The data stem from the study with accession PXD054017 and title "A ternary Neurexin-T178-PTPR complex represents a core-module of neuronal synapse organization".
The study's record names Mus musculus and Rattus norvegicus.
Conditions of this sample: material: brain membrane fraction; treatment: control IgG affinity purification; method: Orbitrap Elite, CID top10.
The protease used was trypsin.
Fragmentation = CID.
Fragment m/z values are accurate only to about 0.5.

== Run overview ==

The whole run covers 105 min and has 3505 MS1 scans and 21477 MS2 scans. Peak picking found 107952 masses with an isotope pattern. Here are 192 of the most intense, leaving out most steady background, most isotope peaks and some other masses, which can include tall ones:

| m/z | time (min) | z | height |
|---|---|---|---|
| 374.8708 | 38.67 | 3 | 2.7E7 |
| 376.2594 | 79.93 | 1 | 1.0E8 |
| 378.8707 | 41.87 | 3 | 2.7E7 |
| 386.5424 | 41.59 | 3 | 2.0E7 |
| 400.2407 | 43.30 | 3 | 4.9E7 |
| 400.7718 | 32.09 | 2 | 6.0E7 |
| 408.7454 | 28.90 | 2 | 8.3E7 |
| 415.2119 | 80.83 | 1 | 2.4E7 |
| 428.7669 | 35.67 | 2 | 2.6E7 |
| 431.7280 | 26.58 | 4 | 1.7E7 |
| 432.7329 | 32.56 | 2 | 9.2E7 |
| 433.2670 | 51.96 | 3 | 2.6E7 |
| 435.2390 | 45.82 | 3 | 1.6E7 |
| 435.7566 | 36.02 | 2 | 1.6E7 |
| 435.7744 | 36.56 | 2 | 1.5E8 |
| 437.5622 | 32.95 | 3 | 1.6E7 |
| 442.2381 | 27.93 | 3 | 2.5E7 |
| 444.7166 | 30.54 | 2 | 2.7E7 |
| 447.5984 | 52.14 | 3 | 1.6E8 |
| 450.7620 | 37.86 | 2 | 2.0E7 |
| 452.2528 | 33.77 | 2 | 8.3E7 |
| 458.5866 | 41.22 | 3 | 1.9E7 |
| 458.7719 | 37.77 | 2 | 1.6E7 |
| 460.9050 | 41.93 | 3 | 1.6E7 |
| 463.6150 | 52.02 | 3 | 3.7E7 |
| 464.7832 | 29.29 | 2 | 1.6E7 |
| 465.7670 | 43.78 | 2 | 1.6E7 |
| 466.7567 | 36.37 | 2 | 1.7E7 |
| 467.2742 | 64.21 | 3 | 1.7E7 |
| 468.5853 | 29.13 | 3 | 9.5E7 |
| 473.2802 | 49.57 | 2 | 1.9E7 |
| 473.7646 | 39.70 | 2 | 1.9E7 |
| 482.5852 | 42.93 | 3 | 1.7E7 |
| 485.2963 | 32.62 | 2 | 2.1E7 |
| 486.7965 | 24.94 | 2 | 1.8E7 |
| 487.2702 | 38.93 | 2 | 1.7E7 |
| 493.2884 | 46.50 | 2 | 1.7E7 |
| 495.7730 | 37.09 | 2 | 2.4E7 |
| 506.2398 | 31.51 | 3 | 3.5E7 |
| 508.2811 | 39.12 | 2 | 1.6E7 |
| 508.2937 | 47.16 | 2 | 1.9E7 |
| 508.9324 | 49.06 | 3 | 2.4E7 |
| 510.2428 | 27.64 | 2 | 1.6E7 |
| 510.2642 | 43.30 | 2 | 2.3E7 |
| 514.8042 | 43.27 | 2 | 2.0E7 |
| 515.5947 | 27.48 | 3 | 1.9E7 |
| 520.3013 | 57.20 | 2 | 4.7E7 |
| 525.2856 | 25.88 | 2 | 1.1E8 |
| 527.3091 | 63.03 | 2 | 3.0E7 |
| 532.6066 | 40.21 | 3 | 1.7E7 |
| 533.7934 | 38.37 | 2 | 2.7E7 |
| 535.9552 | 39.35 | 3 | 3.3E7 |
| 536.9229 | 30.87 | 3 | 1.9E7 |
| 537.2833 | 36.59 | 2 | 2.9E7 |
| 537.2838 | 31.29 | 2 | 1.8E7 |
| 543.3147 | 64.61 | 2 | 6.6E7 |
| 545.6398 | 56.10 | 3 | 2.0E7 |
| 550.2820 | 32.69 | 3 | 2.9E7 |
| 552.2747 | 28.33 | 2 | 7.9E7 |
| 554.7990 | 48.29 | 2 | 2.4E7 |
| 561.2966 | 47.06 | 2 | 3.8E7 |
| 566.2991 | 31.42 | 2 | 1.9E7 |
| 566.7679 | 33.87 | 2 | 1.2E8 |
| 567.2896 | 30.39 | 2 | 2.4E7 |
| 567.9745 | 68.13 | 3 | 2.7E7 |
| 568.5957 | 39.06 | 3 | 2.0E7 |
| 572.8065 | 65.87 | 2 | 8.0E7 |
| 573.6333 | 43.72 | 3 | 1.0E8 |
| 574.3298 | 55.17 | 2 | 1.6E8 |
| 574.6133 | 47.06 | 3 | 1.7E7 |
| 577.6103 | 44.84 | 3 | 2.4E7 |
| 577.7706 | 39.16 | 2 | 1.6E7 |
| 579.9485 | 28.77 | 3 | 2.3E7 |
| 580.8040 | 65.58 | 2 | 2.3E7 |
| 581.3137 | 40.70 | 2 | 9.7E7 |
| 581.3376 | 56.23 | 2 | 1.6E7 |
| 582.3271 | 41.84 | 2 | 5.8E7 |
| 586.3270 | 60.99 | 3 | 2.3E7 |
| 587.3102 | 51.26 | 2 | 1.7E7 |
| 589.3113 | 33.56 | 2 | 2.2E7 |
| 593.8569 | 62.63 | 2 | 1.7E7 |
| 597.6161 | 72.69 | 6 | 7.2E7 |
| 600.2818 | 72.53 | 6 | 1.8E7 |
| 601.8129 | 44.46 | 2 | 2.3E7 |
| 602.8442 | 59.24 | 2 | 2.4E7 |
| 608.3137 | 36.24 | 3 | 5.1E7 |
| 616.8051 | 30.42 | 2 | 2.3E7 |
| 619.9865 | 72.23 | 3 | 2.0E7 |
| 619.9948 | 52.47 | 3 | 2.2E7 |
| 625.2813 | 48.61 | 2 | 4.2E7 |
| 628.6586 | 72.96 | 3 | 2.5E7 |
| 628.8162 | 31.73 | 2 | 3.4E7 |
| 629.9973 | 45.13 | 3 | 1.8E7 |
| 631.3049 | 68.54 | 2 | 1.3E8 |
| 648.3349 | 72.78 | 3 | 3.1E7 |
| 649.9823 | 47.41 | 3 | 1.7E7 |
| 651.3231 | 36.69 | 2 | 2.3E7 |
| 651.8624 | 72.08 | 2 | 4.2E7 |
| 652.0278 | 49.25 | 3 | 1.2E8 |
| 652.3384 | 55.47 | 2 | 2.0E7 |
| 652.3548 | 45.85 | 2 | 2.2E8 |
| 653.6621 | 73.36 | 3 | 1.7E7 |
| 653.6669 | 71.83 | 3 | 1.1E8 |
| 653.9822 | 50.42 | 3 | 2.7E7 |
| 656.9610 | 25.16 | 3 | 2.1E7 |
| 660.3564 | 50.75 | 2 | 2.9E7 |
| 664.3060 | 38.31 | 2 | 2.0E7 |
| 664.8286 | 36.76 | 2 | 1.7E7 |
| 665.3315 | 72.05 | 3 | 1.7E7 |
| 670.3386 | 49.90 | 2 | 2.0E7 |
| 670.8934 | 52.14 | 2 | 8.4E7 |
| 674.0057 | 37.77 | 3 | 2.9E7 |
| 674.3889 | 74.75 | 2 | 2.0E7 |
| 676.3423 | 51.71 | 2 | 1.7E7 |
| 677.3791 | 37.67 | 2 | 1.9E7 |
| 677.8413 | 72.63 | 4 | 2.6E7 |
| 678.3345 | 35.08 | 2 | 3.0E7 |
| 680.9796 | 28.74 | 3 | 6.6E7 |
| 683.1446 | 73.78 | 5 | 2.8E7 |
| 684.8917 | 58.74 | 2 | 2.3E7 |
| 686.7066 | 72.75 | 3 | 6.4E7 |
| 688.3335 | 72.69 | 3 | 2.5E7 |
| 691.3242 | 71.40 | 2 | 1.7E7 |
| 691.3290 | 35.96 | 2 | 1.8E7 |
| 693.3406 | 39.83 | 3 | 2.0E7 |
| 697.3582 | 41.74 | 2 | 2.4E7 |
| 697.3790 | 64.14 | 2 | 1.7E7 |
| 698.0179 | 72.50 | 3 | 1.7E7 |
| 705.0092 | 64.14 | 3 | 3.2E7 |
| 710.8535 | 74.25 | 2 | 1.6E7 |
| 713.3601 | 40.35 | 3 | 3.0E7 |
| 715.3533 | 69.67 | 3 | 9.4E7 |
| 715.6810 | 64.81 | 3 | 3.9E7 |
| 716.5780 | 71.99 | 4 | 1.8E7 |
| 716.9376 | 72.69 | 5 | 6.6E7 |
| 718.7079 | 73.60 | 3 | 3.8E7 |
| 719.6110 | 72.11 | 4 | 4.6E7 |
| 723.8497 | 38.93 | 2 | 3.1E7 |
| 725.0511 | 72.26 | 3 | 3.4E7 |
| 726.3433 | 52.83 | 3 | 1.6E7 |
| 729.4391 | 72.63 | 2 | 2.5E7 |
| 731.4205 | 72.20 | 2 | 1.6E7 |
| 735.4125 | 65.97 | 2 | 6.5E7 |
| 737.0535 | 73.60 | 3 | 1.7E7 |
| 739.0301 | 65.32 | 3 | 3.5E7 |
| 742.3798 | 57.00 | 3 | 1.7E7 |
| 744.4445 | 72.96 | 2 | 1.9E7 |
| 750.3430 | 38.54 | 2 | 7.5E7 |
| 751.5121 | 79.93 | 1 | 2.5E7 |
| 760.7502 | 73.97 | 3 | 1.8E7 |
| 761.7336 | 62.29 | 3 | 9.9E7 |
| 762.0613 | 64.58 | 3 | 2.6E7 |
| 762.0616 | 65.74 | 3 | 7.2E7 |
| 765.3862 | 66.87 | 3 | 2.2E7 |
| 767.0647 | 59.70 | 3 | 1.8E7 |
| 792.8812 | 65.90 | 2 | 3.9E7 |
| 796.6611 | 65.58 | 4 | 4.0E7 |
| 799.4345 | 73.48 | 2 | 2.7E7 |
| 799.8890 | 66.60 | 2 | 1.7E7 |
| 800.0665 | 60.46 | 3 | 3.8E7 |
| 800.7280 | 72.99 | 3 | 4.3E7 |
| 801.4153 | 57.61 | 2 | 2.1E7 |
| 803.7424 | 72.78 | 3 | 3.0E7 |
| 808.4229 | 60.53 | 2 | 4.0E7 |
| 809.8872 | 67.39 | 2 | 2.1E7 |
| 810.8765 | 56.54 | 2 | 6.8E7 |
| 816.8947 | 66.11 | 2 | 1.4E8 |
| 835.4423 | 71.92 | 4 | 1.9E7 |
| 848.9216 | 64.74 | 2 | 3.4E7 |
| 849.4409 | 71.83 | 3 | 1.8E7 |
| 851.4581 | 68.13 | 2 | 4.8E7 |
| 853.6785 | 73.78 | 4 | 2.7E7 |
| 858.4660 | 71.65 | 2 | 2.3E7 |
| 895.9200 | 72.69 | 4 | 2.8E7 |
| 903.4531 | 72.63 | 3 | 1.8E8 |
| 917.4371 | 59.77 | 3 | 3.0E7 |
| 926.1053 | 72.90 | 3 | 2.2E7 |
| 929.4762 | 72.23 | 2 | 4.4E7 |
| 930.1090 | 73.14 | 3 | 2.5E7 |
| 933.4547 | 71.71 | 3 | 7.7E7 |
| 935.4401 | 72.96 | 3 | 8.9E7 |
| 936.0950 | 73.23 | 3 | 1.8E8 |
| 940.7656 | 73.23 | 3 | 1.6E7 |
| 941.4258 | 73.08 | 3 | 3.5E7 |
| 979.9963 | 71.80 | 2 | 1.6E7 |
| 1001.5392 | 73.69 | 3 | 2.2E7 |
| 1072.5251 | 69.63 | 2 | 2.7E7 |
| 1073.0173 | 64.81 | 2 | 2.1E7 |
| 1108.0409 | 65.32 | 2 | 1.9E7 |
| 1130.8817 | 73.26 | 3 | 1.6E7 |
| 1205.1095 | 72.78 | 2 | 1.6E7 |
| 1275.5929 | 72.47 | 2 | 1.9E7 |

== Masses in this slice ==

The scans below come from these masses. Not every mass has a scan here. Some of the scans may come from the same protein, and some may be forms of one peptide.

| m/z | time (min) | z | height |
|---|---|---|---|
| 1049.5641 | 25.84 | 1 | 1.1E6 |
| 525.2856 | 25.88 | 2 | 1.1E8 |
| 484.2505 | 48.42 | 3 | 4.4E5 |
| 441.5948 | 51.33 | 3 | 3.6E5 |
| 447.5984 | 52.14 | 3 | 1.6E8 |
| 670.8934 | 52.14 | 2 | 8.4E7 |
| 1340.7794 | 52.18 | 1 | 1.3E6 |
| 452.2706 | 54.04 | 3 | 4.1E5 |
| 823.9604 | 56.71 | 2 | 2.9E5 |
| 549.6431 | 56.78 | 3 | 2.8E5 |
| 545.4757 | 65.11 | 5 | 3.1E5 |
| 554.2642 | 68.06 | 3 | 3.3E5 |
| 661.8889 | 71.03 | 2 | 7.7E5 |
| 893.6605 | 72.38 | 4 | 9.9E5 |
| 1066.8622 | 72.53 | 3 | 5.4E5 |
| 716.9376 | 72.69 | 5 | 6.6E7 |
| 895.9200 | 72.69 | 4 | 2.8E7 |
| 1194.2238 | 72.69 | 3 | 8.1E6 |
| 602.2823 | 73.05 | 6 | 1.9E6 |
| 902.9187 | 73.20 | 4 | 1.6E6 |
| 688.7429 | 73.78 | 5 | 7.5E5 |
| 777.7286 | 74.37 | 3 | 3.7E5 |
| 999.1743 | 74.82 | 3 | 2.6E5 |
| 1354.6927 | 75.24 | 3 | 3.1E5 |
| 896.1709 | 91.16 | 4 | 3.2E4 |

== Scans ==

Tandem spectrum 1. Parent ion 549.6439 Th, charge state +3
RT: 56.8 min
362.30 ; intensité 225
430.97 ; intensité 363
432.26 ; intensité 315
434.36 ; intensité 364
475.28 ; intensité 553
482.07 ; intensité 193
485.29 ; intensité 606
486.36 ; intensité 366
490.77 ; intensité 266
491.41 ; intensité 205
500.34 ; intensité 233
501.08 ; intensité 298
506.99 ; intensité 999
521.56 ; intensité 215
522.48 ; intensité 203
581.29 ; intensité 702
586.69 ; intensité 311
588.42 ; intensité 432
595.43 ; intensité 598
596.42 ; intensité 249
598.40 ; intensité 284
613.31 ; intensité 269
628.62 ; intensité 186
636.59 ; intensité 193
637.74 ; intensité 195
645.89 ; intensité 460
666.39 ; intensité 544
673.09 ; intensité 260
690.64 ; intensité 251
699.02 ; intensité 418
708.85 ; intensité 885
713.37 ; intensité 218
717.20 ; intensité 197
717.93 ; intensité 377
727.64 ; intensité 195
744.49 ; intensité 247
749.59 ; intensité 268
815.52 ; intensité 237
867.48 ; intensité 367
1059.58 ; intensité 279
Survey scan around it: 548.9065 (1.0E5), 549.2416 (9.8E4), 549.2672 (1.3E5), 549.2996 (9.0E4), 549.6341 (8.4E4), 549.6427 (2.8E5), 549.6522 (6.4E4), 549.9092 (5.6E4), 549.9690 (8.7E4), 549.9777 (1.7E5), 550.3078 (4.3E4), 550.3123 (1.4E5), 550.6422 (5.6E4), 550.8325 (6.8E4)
Suggested sequence: VLAGQEYAAK(fo)IINTK
Estimated confidence: very likely, 90%
Source protein: Calcium/calmodulin-dependent protein kinase type II subunit alpha (Camk2a, P11798, Mus musculus)
Peak identities: {"362.30": "y3", "475.28": "y4", "521.56": "b10-H2O(2+)", "586.69": "b11(2+)", "588.42": "y5", "598.40": "b6", "717.93": "y13(2+)", "744.49": "y6", "815.52": "y7", "1059.58": "b10"}

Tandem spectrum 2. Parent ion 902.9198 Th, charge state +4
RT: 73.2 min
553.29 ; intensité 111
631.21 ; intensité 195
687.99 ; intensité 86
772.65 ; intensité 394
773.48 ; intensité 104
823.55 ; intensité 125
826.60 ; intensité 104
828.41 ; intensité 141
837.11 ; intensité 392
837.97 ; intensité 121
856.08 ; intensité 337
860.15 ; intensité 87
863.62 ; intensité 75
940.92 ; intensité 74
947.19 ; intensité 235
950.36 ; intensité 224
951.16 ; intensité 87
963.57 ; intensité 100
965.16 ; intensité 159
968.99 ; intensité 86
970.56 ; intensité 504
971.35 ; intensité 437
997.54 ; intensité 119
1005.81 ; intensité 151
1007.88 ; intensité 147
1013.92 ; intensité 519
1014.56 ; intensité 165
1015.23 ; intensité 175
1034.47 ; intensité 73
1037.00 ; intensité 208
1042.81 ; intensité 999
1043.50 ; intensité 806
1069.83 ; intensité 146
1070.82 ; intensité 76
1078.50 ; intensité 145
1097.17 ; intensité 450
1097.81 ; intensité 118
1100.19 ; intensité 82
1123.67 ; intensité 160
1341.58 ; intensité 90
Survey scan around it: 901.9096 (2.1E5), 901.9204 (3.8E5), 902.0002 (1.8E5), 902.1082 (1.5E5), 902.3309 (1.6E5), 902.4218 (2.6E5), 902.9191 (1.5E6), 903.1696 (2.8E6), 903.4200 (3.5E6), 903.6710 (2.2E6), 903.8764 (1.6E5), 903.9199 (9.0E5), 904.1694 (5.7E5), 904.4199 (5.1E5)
Suggested sequence: EYYS(fo)EADASHC(cam)IQQILEAVLHC(cam)HQMGVVHR
Estimated confidence: long shot, 35%
Close rivals: EYYSEADAS(fo)HC(cam)IQQILEAVLHC(cam)HQMGVVHR (long shot, 20%); (fo)-EYYSEADASHC(cam)IQQILEAVLHC(cam)HQMGVVHR (long shot, 20%)
Source protein: Calcium/calmodulin-dependent protein kinase type II subunit alpha (Camk2a, P11798, Mus musculus) (or a close relative), if the peptide is right
Peak identities for the leading candidate: {"553.29": "b4-H2O", "772.65": "y13(2+)", "826.60": "y7", "837.11": "y14(2+)", "856.08": "b14(2+) or y21(3+)", "947.19": "y24(3+)", "950.36": "y16(2+)", "963.57": "y8", "968.99": "b16(2+)", "970.56": "y25(3+)", "1013.92": "y17(2+) or y26(3+)", "1078.50": "y18(2+)", "1100.19": "b28(3+) or y28-H2O(3+)", "1123.67": "y9", "1341.58": "b11"}

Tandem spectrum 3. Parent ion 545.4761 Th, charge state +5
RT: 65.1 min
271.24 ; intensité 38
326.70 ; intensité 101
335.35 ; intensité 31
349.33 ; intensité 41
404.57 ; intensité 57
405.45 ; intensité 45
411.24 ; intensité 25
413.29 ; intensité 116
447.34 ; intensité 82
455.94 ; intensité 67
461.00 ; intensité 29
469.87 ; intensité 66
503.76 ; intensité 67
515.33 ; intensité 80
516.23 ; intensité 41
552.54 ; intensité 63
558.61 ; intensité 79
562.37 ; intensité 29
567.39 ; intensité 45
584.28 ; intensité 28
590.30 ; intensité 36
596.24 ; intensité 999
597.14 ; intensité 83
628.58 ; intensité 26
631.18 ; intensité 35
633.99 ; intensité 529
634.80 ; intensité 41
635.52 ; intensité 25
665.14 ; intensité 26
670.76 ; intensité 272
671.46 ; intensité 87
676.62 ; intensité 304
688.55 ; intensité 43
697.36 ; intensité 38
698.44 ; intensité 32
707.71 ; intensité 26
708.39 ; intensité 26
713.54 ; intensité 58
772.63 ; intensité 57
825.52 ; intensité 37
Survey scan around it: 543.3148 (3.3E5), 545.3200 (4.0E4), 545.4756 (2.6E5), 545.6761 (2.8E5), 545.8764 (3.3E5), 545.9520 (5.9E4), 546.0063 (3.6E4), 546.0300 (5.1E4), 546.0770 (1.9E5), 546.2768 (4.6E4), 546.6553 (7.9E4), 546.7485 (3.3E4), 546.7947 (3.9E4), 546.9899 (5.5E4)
Suggested sequence: ASHC(cam)IQQILEAVLHC(cam)HQMGVVHR
Estimated confidence: near certain, 99%
Source protein: Calcium/calmodulin-dependent protein kinase type II subunit alpha (Camk2a, P11798, Mus musculus) (or a close relative)
Peak identities: {"411.24": "y3", "413.29": "b7(2+)", "515.33": "y13(3+)", "567.39": "y5", "596.24": "y15(3+)", "633.99": "y16(3+)", "697.36": "b6", "772.63": "y13(2+)", "825.52": "b7"}

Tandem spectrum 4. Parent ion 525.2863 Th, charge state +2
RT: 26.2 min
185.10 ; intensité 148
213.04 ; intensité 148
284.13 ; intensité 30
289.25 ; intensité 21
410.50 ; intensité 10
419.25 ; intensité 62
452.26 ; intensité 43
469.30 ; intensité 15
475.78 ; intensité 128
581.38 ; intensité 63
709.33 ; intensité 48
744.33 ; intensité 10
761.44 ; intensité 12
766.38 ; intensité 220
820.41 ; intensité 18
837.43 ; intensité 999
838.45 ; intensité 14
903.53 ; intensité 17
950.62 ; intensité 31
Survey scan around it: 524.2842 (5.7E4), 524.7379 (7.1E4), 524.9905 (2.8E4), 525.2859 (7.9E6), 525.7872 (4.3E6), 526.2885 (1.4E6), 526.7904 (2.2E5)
Suggested sequence: VLAGQEYAAK
Estimated confidence: near certain, 99%
Source protein: Calcium/calmodulin-dependent protein kinase type II subunit alpha (Camk2a, P11798, Mus musculus)
Peak identities: {"185.10": "a2", "213.04": "b2", "284.13": "b3", "289.25": "y3", "419.25": "y8(2+)", "469.30": "b5", "475.78": "y9(2+)", "709.33": "y6", "744.33": "b7-NH3", "761.44": "b7", "766.38": "y7", "820.41": "y8-NH3", "837.43": "y8", "838.45": "y8+i", "903.53": "b9", "950.62": "y9"}

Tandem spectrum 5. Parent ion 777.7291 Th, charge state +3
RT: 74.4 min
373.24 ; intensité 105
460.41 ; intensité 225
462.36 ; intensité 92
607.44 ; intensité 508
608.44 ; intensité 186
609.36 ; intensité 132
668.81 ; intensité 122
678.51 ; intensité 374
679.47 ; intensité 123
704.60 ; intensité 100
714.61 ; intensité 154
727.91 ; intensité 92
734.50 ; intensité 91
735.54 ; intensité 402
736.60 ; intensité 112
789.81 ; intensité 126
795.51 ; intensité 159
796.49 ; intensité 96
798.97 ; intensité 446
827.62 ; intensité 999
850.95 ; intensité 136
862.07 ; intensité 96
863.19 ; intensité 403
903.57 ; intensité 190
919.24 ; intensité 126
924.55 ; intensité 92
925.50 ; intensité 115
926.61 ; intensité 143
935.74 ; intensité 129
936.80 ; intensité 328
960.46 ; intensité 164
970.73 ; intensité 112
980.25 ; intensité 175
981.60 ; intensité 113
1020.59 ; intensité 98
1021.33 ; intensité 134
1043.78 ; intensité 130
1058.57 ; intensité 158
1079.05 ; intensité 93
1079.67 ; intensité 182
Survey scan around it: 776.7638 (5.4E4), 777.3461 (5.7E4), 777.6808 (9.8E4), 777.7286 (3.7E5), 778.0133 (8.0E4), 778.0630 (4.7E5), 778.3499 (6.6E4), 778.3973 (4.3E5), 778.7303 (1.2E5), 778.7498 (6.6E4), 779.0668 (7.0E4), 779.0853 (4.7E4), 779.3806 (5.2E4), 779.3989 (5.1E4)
Suggested sequence: unassigned

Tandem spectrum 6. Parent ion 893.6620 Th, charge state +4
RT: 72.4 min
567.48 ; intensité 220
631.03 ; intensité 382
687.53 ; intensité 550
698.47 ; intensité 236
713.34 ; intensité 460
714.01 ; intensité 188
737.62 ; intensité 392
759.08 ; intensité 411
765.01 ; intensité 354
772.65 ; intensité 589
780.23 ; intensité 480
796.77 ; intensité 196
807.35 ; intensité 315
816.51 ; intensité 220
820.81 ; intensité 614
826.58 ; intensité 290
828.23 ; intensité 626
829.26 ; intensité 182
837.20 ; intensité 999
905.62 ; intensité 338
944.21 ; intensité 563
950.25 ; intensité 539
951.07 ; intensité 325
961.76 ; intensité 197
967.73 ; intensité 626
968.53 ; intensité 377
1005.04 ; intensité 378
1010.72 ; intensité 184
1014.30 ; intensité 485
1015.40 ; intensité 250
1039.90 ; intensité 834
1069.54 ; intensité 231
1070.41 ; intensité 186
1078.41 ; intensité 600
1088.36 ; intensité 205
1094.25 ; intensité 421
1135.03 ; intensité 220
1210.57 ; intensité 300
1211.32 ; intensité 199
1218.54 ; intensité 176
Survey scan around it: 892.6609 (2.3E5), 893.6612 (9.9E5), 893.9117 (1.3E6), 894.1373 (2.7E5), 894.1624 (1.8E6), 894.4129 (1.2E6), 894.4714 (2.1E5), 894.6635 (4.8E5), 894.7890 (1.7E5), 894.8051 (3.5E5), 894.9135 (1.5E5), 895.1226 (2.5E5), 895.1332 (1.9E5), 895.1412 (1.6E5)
Suggested sequence: EYYSEADASHC(triox)IQQILEAVLHC(cam)HQMGVVHR
Estimated confidence: likely, 75%
Source protein: Calcium/calmodulin-dependent protein kinase type II subunit alpha (Camk2a, P11798, Mus musculus) (or a close relative), if the peptide is right
Peak identities: {"567.48": "y5", "631.03": "y10(2+)", "687.53": "y11(2+)", "698.47": "y6", "807.35": "y20(3+)", "826.58": "y7", "837.20": "y14(2+) or b14(2+)", "905.62": "y23(3+)", "950.25": "y16(2+)", "967.73": "y25(3+)", "1010.72": "y26(3+)", "1014.30": "y17(2+)", "1069.54": "y18-NH3(2+) or y18-H2O(2+)", "1078.41": "y18(2+)", "1135.03": "y19(2+)", "1210.57": "y20(2+)"}

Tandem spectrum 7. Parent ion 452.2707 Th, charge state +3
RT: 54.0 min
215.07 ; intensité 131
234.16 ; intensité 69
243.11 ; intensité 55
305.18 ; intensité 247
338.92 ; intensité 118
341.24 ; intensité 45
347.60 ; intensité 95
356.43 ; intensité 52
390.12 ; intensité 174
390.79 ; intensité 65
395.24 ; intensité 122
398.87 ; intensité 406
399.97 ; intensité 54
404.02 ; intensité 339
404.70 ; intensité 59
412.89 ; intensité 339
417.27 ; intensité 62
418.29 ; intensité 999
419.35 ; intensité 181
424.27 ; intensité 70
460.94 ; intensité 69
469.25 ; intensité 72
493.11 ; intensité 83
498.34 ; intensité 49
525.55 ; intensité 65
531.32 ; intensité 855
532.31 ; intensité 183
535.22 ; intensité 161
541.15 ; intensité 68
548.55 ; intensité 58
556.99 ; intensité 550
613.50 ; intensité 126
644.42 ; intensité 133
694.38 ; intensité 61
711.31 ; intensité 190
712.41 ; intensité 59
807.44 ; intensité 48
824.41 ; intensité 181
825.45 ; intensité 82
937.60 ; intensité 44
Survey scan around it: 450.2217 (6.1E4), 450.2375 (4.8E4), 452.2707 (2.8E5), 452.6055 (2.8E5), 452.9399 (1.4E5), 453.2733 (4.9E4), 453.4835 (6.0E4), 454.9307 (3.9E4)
Suggested sequence: no peptide assigned

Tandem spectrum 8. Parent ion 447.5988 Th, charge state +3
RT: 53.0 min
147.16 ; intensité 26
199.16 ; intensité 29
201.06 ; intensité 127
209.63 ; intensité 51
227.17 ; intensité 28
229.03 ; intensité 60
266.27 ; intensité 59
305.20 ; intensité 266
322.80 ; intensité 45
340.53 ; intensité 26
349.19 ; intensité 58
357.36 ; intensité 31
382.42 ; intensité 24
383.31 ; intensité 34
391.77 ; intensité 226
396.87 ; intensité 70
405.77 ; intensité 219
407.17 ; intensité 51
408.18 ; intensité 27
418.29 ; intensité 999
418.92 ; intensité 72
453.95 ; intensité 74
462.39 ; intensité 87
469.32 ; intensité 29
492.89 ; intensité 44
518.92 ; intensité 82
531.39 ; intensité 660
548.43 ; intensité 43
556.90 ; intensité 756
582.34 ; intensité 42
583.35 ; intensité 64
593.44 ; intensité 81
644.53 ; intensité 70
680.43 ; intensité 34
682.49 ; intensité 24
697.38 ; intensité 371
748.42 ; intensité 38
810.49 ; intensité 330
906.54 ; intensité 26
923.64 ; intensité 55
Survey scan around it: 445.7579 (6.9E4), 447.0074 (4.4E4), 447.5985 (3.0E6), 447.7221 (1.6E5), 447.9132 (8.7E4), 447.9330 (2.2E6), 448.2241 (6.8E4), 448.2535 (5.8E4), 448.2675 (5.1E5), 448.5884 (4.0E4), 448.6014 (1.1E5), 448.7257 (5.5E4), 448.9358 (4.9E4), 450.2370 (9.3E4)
Suggested sequence: DLKPENLLLASK
Estimated confidence: near certain, 99%
Source protein: Calcium/calmodulin-dependent protein kinase type II subunit alpha (Camk2a, P11798, Mus musculus) (or a close relative)
Peak identities: {"147.16": "y1", "201.06": "a2", "209.63": "y4(2+)", "229.03": "b2", "266.27": "y5(2+)", "305.20": "y3", "322.80": "y6(2+)", "349.19": "b6(2+)", "357.36": "b3", "396.87": "b7-H2O(2+)", "405.77": "b7(2+)", "418.29": "y4", "462.39": "b8(2+)", "492.89": "y9(2+)", "518.92": "b9(2+)", "531.39": "y5", "556.90": "y10(2+)", "583.35": "b5", "644.53": "y6", "697.38": "b6", "810.49": "b7", "906.54": "b8-NH3", "923.64": "b8"}

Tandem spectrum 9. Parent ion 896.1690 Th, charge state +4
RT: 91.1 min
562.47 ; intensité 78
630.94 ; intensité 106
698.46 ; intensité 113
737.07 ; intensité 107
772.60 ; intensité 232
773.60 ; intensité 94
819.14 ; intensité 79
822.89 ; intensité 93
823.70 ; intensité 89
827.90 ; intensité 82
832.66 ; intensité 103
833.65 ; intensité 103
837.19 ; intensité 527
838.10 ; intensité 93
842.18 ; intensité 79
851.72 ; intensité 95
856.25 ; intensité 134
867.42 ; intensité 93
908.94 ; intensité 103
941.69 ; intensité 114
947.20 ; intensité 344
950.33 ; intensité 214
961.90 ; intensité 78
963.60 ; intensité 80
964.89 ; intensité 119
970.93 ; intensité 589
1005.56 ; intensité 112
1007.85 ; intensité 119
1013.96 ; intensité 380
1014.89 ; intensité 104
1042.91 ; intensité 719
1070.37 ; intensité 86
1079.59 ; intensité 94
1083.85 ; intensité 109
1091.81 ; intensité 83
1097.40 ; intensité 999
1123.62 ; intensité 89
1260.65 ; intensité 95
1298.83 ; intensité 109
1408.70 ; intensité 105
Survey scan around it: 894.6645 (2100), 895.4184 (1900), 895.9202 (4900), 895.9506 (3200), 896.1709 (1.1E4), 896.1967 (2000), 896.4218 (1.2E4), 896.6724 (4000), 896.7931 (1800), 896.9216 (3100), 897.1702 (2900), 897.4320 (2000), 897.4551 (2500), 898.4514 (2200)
Suggested sequence: EYYSEADASHC(cam)IQQILEAVLHC(cam)HQMGVVHR with an M+1 precursor
Estimated confidence: likely, 75%
Close rivals: EYYSEADASHC(cam)IQ(deam)QILEAVLHC(cam)HQMGVVHR (long shot, 10%)
Source protein: Calcium/calmodulin-dependent protein kinase type II subunit alpha (Camk2a, P11798, Mus musculus) (or a close relative)
Peak identities for the leading candidate: {"562.47": "y9(2+)", "630.94": "y10(2+)", "698.46": "y6", "737.07": "y12(2+)", "772.60": "y13(2+)", "837.19": "y14(2+)", "842.18": "b14(2+)", "947.20": "y24(3+)", "950.33": "y16(2+)", "961.90": "b24(3+)", "963.60": "y8", "970.93": "y25(3+)", "1013.96": "y17(2+)", "1042.91": "y27(3+)", "1123.62": "y9", "1260.65": "y10"}

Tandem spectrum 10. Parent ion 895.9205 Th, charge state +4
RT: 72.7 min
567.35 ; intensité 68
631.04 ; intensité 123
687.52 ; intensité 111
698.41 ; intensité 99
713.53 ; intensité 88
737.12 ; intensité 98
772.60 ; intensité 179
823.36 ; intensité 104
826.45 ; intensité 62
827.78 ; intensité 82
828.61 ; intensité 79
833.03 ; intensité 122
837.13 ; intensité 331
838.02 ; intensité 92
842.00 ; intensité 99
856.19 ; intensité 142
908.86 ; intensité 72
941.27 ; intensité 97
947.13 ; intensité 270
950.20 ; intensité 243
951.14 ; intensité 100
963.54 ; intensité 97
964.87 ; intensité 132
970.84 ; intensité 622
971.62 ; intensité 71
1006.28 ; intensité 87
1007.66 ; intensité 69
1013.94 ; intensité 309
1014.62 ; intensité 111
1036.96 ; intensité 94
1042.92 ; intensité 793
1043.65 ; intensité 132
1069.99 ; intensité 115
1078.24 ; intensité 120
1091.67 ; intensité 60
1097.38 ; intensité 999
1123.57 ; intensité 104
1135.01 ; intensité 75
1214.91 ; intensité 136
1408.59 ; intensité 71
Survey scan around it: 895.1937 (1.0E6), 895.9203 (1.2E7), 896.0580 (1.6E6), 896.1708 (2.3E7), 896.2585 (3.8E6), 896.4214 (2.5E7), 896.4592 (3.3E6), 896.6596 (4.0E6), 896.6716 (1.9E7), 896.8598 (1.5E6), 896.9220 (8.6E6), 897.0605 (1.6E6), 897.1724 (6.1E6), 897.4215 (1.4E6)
Against scan 3, this peptide measures about 857.31 Da heavier. Recurring here: that scan's y5 and y13(2+). Moved by the same mass, divided by the ion's charge: scan 3's b7(2+) to 842.00 (b14(2+) here).
Suggested sequence: EYYSEADASHC(cam)IQQILEAVLHC(cam)HQMGVVHR
Estimated confidence: near certain, 99%
Source protein: Calcium/calmodulin-dependent protein kinase type II subunit alpha (Camk2a, P11798, Mus musculus) (or a close relative)
Peak identities: {"567.35": "y5", "631.04": "y10(2+)", "687.52": "y11(2+)", "698.41": "y6", "737.12": "y12(2+)", "772.60": "y13(2+)", "826.45": "y7", "837.13": "y14(2+)", "842.00": "b14(2+)", "947.13": "y24(3+)", "950.20": "y16(2+)", "963.54": "y8", "970.84": "y25(3+)", "1013.94": "y17(2+)", "1042.92": "y27(3+)", "1078.24": "y18(2+)", "1123.57": "y9", "1135.01": "y19(2+)", "1214.91": "y20(2+)", "1408.59": "b12-H2O"}

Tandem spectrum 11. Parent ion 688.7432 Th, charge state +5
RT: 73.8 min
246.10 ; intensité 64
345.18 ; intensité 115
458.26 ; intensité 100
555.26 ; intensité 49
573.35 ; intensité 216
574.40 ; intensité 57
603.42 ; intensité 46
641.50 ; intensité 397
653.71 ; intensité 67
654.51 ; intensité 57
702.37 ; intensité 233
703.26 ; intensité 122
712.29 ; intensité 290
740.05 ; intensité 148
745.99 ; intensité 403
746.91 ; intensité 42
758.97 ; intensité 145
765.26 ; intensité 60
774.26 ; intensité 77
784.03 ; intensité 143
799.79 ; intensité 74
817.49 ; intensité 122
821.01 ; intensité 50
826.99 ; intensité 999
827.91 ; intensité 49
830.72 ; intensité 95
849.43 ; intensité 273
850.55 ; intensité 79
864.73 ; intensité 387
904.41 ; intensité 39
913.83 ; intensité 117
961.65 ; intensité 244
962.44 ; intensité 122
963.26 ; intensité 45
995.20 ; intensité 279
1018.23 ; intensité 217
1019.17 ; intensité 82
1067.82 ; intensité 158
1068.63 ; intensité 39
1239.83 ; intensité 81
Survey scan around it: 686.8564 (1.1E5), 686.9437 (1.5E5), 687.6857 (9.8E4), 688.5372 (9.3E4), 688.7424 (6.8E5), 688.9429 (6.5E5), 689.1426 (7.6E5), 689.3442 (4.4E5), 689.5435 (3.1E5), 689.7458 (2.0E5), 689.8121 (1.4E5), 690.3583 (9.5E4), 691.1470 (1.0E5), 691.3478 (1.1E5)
Suggested sequence: (fo)-LHDSISEEGHHYLIFDLVTGGELFEDIVAR
Estimated confidence: toss-up, 40%
Close rivals: LHDS(fo)ISEEGHHYLIFDLVTGGELFEDIVAR (long shot, 25%); LHDSIS(fo)EEGHHYLIFDLVTGGELFEDIVAR (long shot, 25%)
Source protein: Calcium/calmodulin-dependent protein kinase type II subunit alpha (Camk2a, P11798, Mus musculus)
Peak identities for the leading candidate: {"246.10": "y2", "345.18": "y3", "458.26": "y4", "555.26": "y5-H2O", "573.35": "y5", "574.40": "y5+i", "603.42": "y11(2+)", "641.50": "b16(3+)", "653.71": "y12(2+)", "702.37": "y6", "703.26": "y6+i", "712.29": "b18(3+)", "745.99": "b19(3+)", "784.03": "b21(3+)", "817.49": "y15(2+)", "826.99": "b22(3+)", "830.72": "b14(2+)", "849.43": "y7", "850.55": "y7+i", "864.73": "b23(3+)", "904.41": "b15(2+)", "961.65": "b16(2+)", "995.20": "y18-H2O(2+) or b26(3+)", "1018.23": "b17(2+)", "1067.82": "b18(2+)", "1239.83": "b22(2+)"}

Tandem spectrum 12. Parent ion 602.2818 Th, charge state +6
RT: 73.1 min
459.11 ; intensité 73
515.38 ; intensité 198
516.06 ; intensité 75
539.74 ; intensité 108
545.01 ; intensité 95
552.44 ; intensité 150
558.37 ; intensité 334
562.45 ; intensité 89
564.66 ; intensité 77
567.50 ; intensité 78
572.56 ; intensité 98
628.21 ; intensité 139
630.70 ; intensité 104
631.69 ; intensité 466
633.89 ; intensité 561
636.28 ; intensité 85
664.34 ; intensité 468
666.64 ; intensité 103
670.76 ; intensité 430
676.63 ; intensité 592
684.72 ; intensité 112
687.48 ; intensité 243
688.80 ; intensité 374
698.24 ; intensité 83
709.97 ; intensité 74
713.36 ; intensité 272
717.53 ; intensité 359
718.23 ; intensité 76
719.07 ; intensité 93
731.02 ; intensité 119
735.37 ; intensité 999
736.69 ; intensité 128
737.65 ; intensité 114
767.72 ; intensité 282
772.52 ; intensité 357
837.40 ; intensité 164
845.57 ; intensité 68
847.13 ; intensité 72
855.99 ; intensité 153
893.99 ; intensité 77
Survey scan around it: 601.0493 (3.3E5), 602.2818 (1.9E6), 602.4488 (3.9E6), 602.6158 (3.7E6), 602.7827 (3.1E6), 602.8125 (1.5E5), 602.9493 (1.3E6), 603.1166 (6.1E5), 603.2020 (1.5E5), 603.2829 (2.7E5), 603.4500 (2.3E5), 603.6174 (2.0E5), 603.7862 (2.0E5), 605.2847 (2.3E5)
Suggested sequence: EYYS(fo)EADASHC(cam)IQQILEAVLHC(cam)HQMGVVHR
Estimated confidence: long shot, 10%
Close rivals: EYYSEADAS(fo)HC(cam)IQQILEAVLHC(cam)HQMGVVHR (long shot, 10%); (fo)-EYYSEADASHC(cam)IQQILEAVLHC(cam)HQMGVVHR (long shot, 10%)
Source protein: Calcium/calmodulin-dependent protein kinase type II subunit alpha (Camk2a, P11798, Mus musculus) (or a close relative), if the peptide is right
Peak identities for the leading candidate: {"562.45": "y9(2+)", "567.50": "y5", "633.89": "y16(3+)", "676.63": "y17(3+)", "687.48": "y11(2+)", "698.24": "y6", "772.52": "y13(2+)", "855.99": "b14(2+) or y21(3+)"}

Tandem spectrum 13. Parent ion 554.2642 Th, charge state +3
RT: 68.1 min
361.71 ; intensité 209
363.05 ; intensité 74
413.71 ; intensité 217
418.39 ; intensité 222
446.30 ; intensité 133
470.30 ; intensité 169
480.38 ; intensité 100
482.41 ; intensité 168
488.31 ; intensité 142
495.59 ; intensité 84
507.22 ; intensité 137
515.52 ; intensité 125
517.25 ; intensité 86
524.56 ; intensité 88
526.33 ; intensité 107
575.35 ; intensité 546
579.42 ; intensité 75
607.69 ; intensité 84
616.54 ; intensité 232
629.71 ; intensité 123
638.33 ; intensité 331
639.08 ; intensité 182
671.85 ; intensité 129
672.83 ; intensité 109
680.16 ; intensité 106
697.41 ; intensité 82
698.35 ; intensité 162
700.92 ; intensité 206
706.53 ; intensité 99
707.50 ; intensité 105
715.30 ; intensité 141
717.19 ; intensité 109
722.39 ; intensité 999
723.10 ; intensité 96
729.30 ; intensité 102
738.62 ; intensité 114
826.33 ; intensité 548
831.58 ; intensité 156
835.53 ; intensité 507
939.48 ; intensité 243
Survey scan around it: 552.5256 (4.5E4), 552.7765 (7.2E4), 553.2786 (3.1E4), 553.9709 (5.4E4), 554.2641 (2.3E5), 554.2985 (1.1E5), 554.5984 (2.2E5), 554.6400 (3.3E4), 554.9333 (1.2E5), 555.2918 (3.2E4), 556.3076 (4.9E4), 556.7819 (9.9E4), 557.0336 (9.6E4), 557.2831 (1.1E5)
Suggested sequence: no peptide assigned

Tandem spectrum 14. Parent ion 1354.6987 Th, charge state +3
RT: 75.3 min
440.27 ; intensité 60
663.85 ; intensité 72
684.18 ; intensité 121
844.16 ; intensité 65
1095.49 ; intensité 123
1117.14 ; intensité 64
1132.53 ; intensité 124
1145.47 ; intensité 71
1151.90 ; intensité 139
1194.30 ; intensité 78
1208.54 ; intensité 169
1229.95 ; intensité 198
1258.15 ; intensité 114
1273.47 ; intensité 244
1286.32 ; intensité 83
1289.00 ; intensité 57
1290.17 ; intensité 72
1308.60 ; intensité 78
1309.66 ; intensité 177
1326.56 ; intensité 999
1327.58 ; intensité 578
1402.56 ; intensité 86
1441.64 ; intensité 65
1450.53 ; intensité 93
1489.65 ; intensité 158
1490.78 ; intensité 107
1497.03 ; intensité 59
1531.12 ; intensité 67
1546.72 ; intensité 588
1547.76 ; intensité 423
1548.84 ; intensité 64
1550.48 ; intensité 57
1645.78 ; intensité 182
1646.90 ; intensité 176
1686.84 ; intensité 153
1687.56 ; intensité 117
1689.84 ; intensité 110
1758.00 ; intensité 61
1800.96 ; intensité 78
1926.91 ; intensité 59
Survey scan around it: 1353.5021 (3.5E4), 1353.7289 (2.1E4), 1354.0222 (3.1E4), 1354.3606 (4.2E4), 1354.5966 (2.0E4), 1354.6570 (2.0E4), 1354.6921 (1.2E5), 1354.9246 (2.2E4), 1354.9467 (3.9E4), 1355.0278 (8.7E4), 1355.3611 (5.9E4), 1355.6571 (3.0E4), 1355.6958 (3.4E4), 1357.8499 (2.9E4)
Suggested sequence: KDPYGKPVDLWAC(cam)GVILYILLVGYPPFWDEDQHR with an M+2 precursor
Estimated confidence: very likely, 90%
Source protein: Calcium/calmodulin-dependent protein kinase type II subunit alpha (Camk2a, P11798, Mus musculus)
Peak identities: {"440.27": "y3", "663.85": "y10(2+)", "684.18": "y5", "1095.49": "b19(2+) or b10-H2O", "1132.53": "y8", "1151.90": "b20(2+)", "1208.54": "b21(2+)", "1258.15": "b22(2+)", "1286.32": "b23(2+)", "1308.60": "y10-H2O", "1309.66": "y10-NH3", "1326.56": "y10", "1327.58": "y10+i", "1489.65": "y11", "1490.78": "y11+i", "1531.12": "y25(2+)", "1546.72": "y12", "1547.76": "y12+i", "1645.78": "y13", "1646.90": "y13+i", "1686.84": "b15"}

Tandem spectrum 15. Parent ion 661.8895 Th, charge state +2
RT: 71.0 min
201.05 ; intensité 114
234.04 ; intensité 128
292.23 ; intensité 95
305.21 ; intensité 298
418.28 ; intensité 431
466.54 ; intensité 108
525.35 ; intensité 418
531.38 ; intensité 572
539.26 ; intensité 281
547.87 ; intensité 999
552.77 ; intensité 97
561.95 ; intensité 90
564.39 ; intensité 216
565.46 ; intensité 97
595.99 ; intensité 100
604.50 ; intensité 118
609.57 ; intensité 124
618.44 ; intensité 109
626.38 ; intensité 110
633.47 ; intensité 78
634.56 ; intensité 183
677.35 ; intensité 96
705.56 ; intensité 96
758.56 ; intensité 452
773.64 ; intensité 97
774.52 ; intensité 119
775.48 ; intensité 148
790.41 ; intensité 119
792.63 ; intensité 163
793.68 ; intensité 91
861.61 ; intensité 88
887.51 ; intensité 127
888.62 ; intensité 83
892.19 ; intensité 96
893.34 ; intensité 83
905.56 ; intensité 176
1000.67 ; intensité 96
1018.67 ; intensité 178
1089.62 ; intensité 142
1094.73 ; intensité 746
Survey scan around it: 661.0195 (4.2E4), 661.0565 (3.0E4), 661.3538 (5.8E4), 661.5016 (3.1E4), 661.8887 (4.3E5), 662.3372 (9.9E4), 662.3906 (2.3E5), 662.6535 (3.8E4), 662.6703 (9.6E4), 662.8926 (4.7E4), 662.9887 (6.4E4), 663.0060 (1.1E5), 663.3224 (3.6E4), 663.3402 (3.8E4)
Against scan 8, this peptide measures about 18.01 Da lighter. Shared peaks include scan 8's y3, y4 and y5. Moved by the same mass, divided by the ion's charge: that scan's b8 to 905.56, y10(2+) to 547.87.
Suggested sequence: DLKPE(-h2o)NLLLASK
Estimated confidence: toss-up, 55%
Source protein: Calcium/calmodulin-dependent protein kinase type II subunit alpha (Camk2a, P11798, Mus musculus) (or a close relative), if the peptide is right
Peak identities: {"234.04": "y2", "305.21": "y3", "418.28": "y4", "531.38": "y5", "547.87": "y10(2+)", "604.50": "y11(2+)", "758.56": "y7", "774.52": "b7-H2O", "775.48": "b7-NH3", "887.51": "b8-H2O", "888.62": "b8-H2O+i", "905.56": "b8", "1000.67": "b9-H2O", "1018.67": "b9", "1089.62": "b10", "1094.73": "y10"}

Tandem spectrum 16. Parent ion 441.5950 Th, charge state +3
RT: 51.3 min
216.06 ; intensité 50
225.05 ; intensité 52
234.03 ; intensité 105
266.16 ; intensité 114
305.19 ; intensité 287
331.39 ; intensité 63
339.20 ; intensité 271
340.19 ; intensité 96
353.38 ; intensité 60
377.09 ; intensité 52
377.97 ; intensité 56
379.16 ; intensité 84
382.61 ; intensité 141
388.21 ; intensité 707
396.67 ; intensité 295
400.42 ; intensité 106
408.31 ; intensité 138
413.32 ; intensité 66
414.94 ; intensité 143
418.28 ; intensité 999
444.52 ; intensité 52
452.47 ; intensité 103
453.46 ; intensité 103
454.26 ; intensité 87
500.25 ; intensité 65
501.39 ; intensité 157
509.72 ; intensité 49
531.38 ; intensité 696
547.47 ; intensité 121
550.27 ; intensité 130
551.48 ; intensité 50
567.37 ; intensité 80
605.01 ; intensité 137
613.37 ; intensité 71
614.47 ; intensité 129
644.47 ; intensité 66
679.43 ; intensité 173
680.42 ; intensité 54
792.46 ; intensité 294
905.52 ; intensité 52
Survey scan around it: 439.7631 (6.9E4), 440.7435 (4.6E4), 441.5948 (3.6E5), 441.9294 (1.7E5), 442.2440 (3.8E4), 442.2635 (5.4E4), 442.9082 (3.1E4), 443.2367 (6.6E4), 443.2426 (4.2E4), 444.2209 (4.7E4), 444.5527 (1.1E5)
Relative to scan 8, the neutral mass is about 18.01 Da lighter. Recurring here: that scan's y3, y4, y5, y5(2+) and y6. Shifted by that mass, divided by the ion's charge: scan 8's b3 to 339.20, b6 to 679.43, b7 to 792.46, b7(2+) to 396.67, b8 to 905.52.
Suggested sequence: D(-h2o)LKPENLLLASK
Estimated confidence: likely, 65%
Close rivals: DLKPE(-h2o)NLLLASK (long shot, 25%)
Source protein: Calcium/calmodulin-dependent protein kinase type II subunit alpha (Camk2a, P11798, Mus musculus) (or a close relative)
Peak identities for the leading candidate: {"216.06": "y2-H2O", "234.03": "y2", "266.16": "y5(2+)", "305.19": "y3", "331.39": "b6-H2O(2+)", "339.20": "b3", "388.21": "b7-H2O(2+) or b7-NH3(2+)", "396.67": "b7(2+)", "408.31": "a4", "418.28": "y4", "509.72": "b9(2+)", "531.38": "y5", "613.37": "y11(2+)", "644.47": "y6", "679.43": "b6", "680.42": "b6+i", "792.46": "b7", "905.52": "b8"}

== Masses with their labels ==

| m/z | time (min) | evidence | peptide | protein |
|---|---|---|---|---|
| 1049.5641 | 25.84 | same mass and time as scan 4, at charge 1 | VLAGQEYAAK | Camk2a |
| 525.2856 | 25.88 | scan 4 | VLAGQEYAAK | Camk2a |
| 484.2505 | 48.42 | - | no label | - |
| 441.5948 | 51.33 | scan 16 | D(-h2o)LKPENLLLASK (site uncertain) | Camk2a (or a close relative) |
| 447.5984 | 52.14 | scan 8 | DLKPENLLLASK | Camk2a (or a close relative) |
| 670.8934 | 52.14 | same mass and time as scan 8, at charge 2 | DLKPENLLLASK | Camk2a (or a close relative) |
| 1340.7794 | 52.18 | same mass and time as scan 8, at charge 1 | DLKPENLLLASK | Camk2a (or a close relative) |
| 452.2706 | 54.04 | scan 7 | no label | - |
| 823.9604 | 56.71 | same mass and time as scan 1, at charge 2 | VLAGQEYAAK(fo)IINTK | Camk2a |
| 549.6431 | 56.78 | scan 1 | VLAGQEYAAK(fo)IINTK | Camk2a |
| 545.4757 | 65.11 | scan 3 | ASHC(cam)IQQILEAVLHC(cam)HQMGVVHR | Camk2a (or a close relative) |
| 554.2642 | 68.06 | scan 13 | no label | - |
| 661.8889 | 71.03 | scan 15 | DLKPE(-h2o)NLLLASK (uncertain) | Camk2a (or a close relative), if the peptide is right |
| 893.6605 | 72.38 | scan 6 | EYYSEADASHC(triox)IQQILEAVLHC(cam)HQMGVVHR (uncertain) | Camk2a (or a close relative), if the peptide is right |
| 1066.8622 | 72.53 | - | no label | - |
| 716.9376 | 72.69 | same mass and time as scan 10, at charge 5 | EYYSEADASHC(cam)IQQILEAVLHC(cam)HQMGVVHR | Camk2a (or a close relative) |
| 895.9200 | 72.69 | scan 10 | EYYSEADASHC(cam)IQQILEAVLHC(cam)HQMGVVHR | Camk2a (or a close relative) |
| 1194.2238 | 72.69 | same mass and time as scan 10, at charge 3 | EYYSEADASHC(cam)IQQILEAVLHC(cam)HQMGVVHR | Camk2a (or a close relative) |
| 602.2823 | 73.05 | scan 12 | EYYS(fo)EADASHC(cam)IQQILEAVLHC(cam)HQMGVVHR (only a guess) | Camk2a (or a close relative), if the peptide is right |
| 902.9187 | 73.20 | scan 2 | EYYS(fo)EADASHC(cam)IQQILEAVLHC(cam)HQMGVVHR (only a guess) | Camk2a (or a close relative), if the peptide is right |
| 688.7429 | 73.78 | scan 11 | (fo)-LHDSISEEGHHYLIFDLVTGGELFEDIVAR (site uncertain) | Camk2a |
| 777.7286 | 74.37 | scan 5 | no label | - |
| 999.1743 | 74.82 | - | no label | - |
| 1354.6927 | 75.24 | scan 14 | KDPYGKPVDLWAC(cam)GVILYILLVGYPPFWDEDQHR with an M+2 precursor | Camk2a |
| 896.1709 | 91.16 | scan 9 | EYYSEADASHC(cam)IQQILEAVLHC(cam)HQMGVVHR with an M+1 precursor (modification uncertain) | Camk2a (or a close relative) |

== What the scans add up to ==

- Scans 1, 3, 4, 8, 9, 10, 11, 14 and 16: 7 peptides of Calcium/calmodulin-dependent protein kinase type II subunit alpha (Camk2a, P11798, Mus musculus). These scans cover residues 33-47, 75-146 and 187-220 of its 478 residues. 3 of the peptides could also come from a close relative. Scans 2, 6, 12 and 15 may belong here too.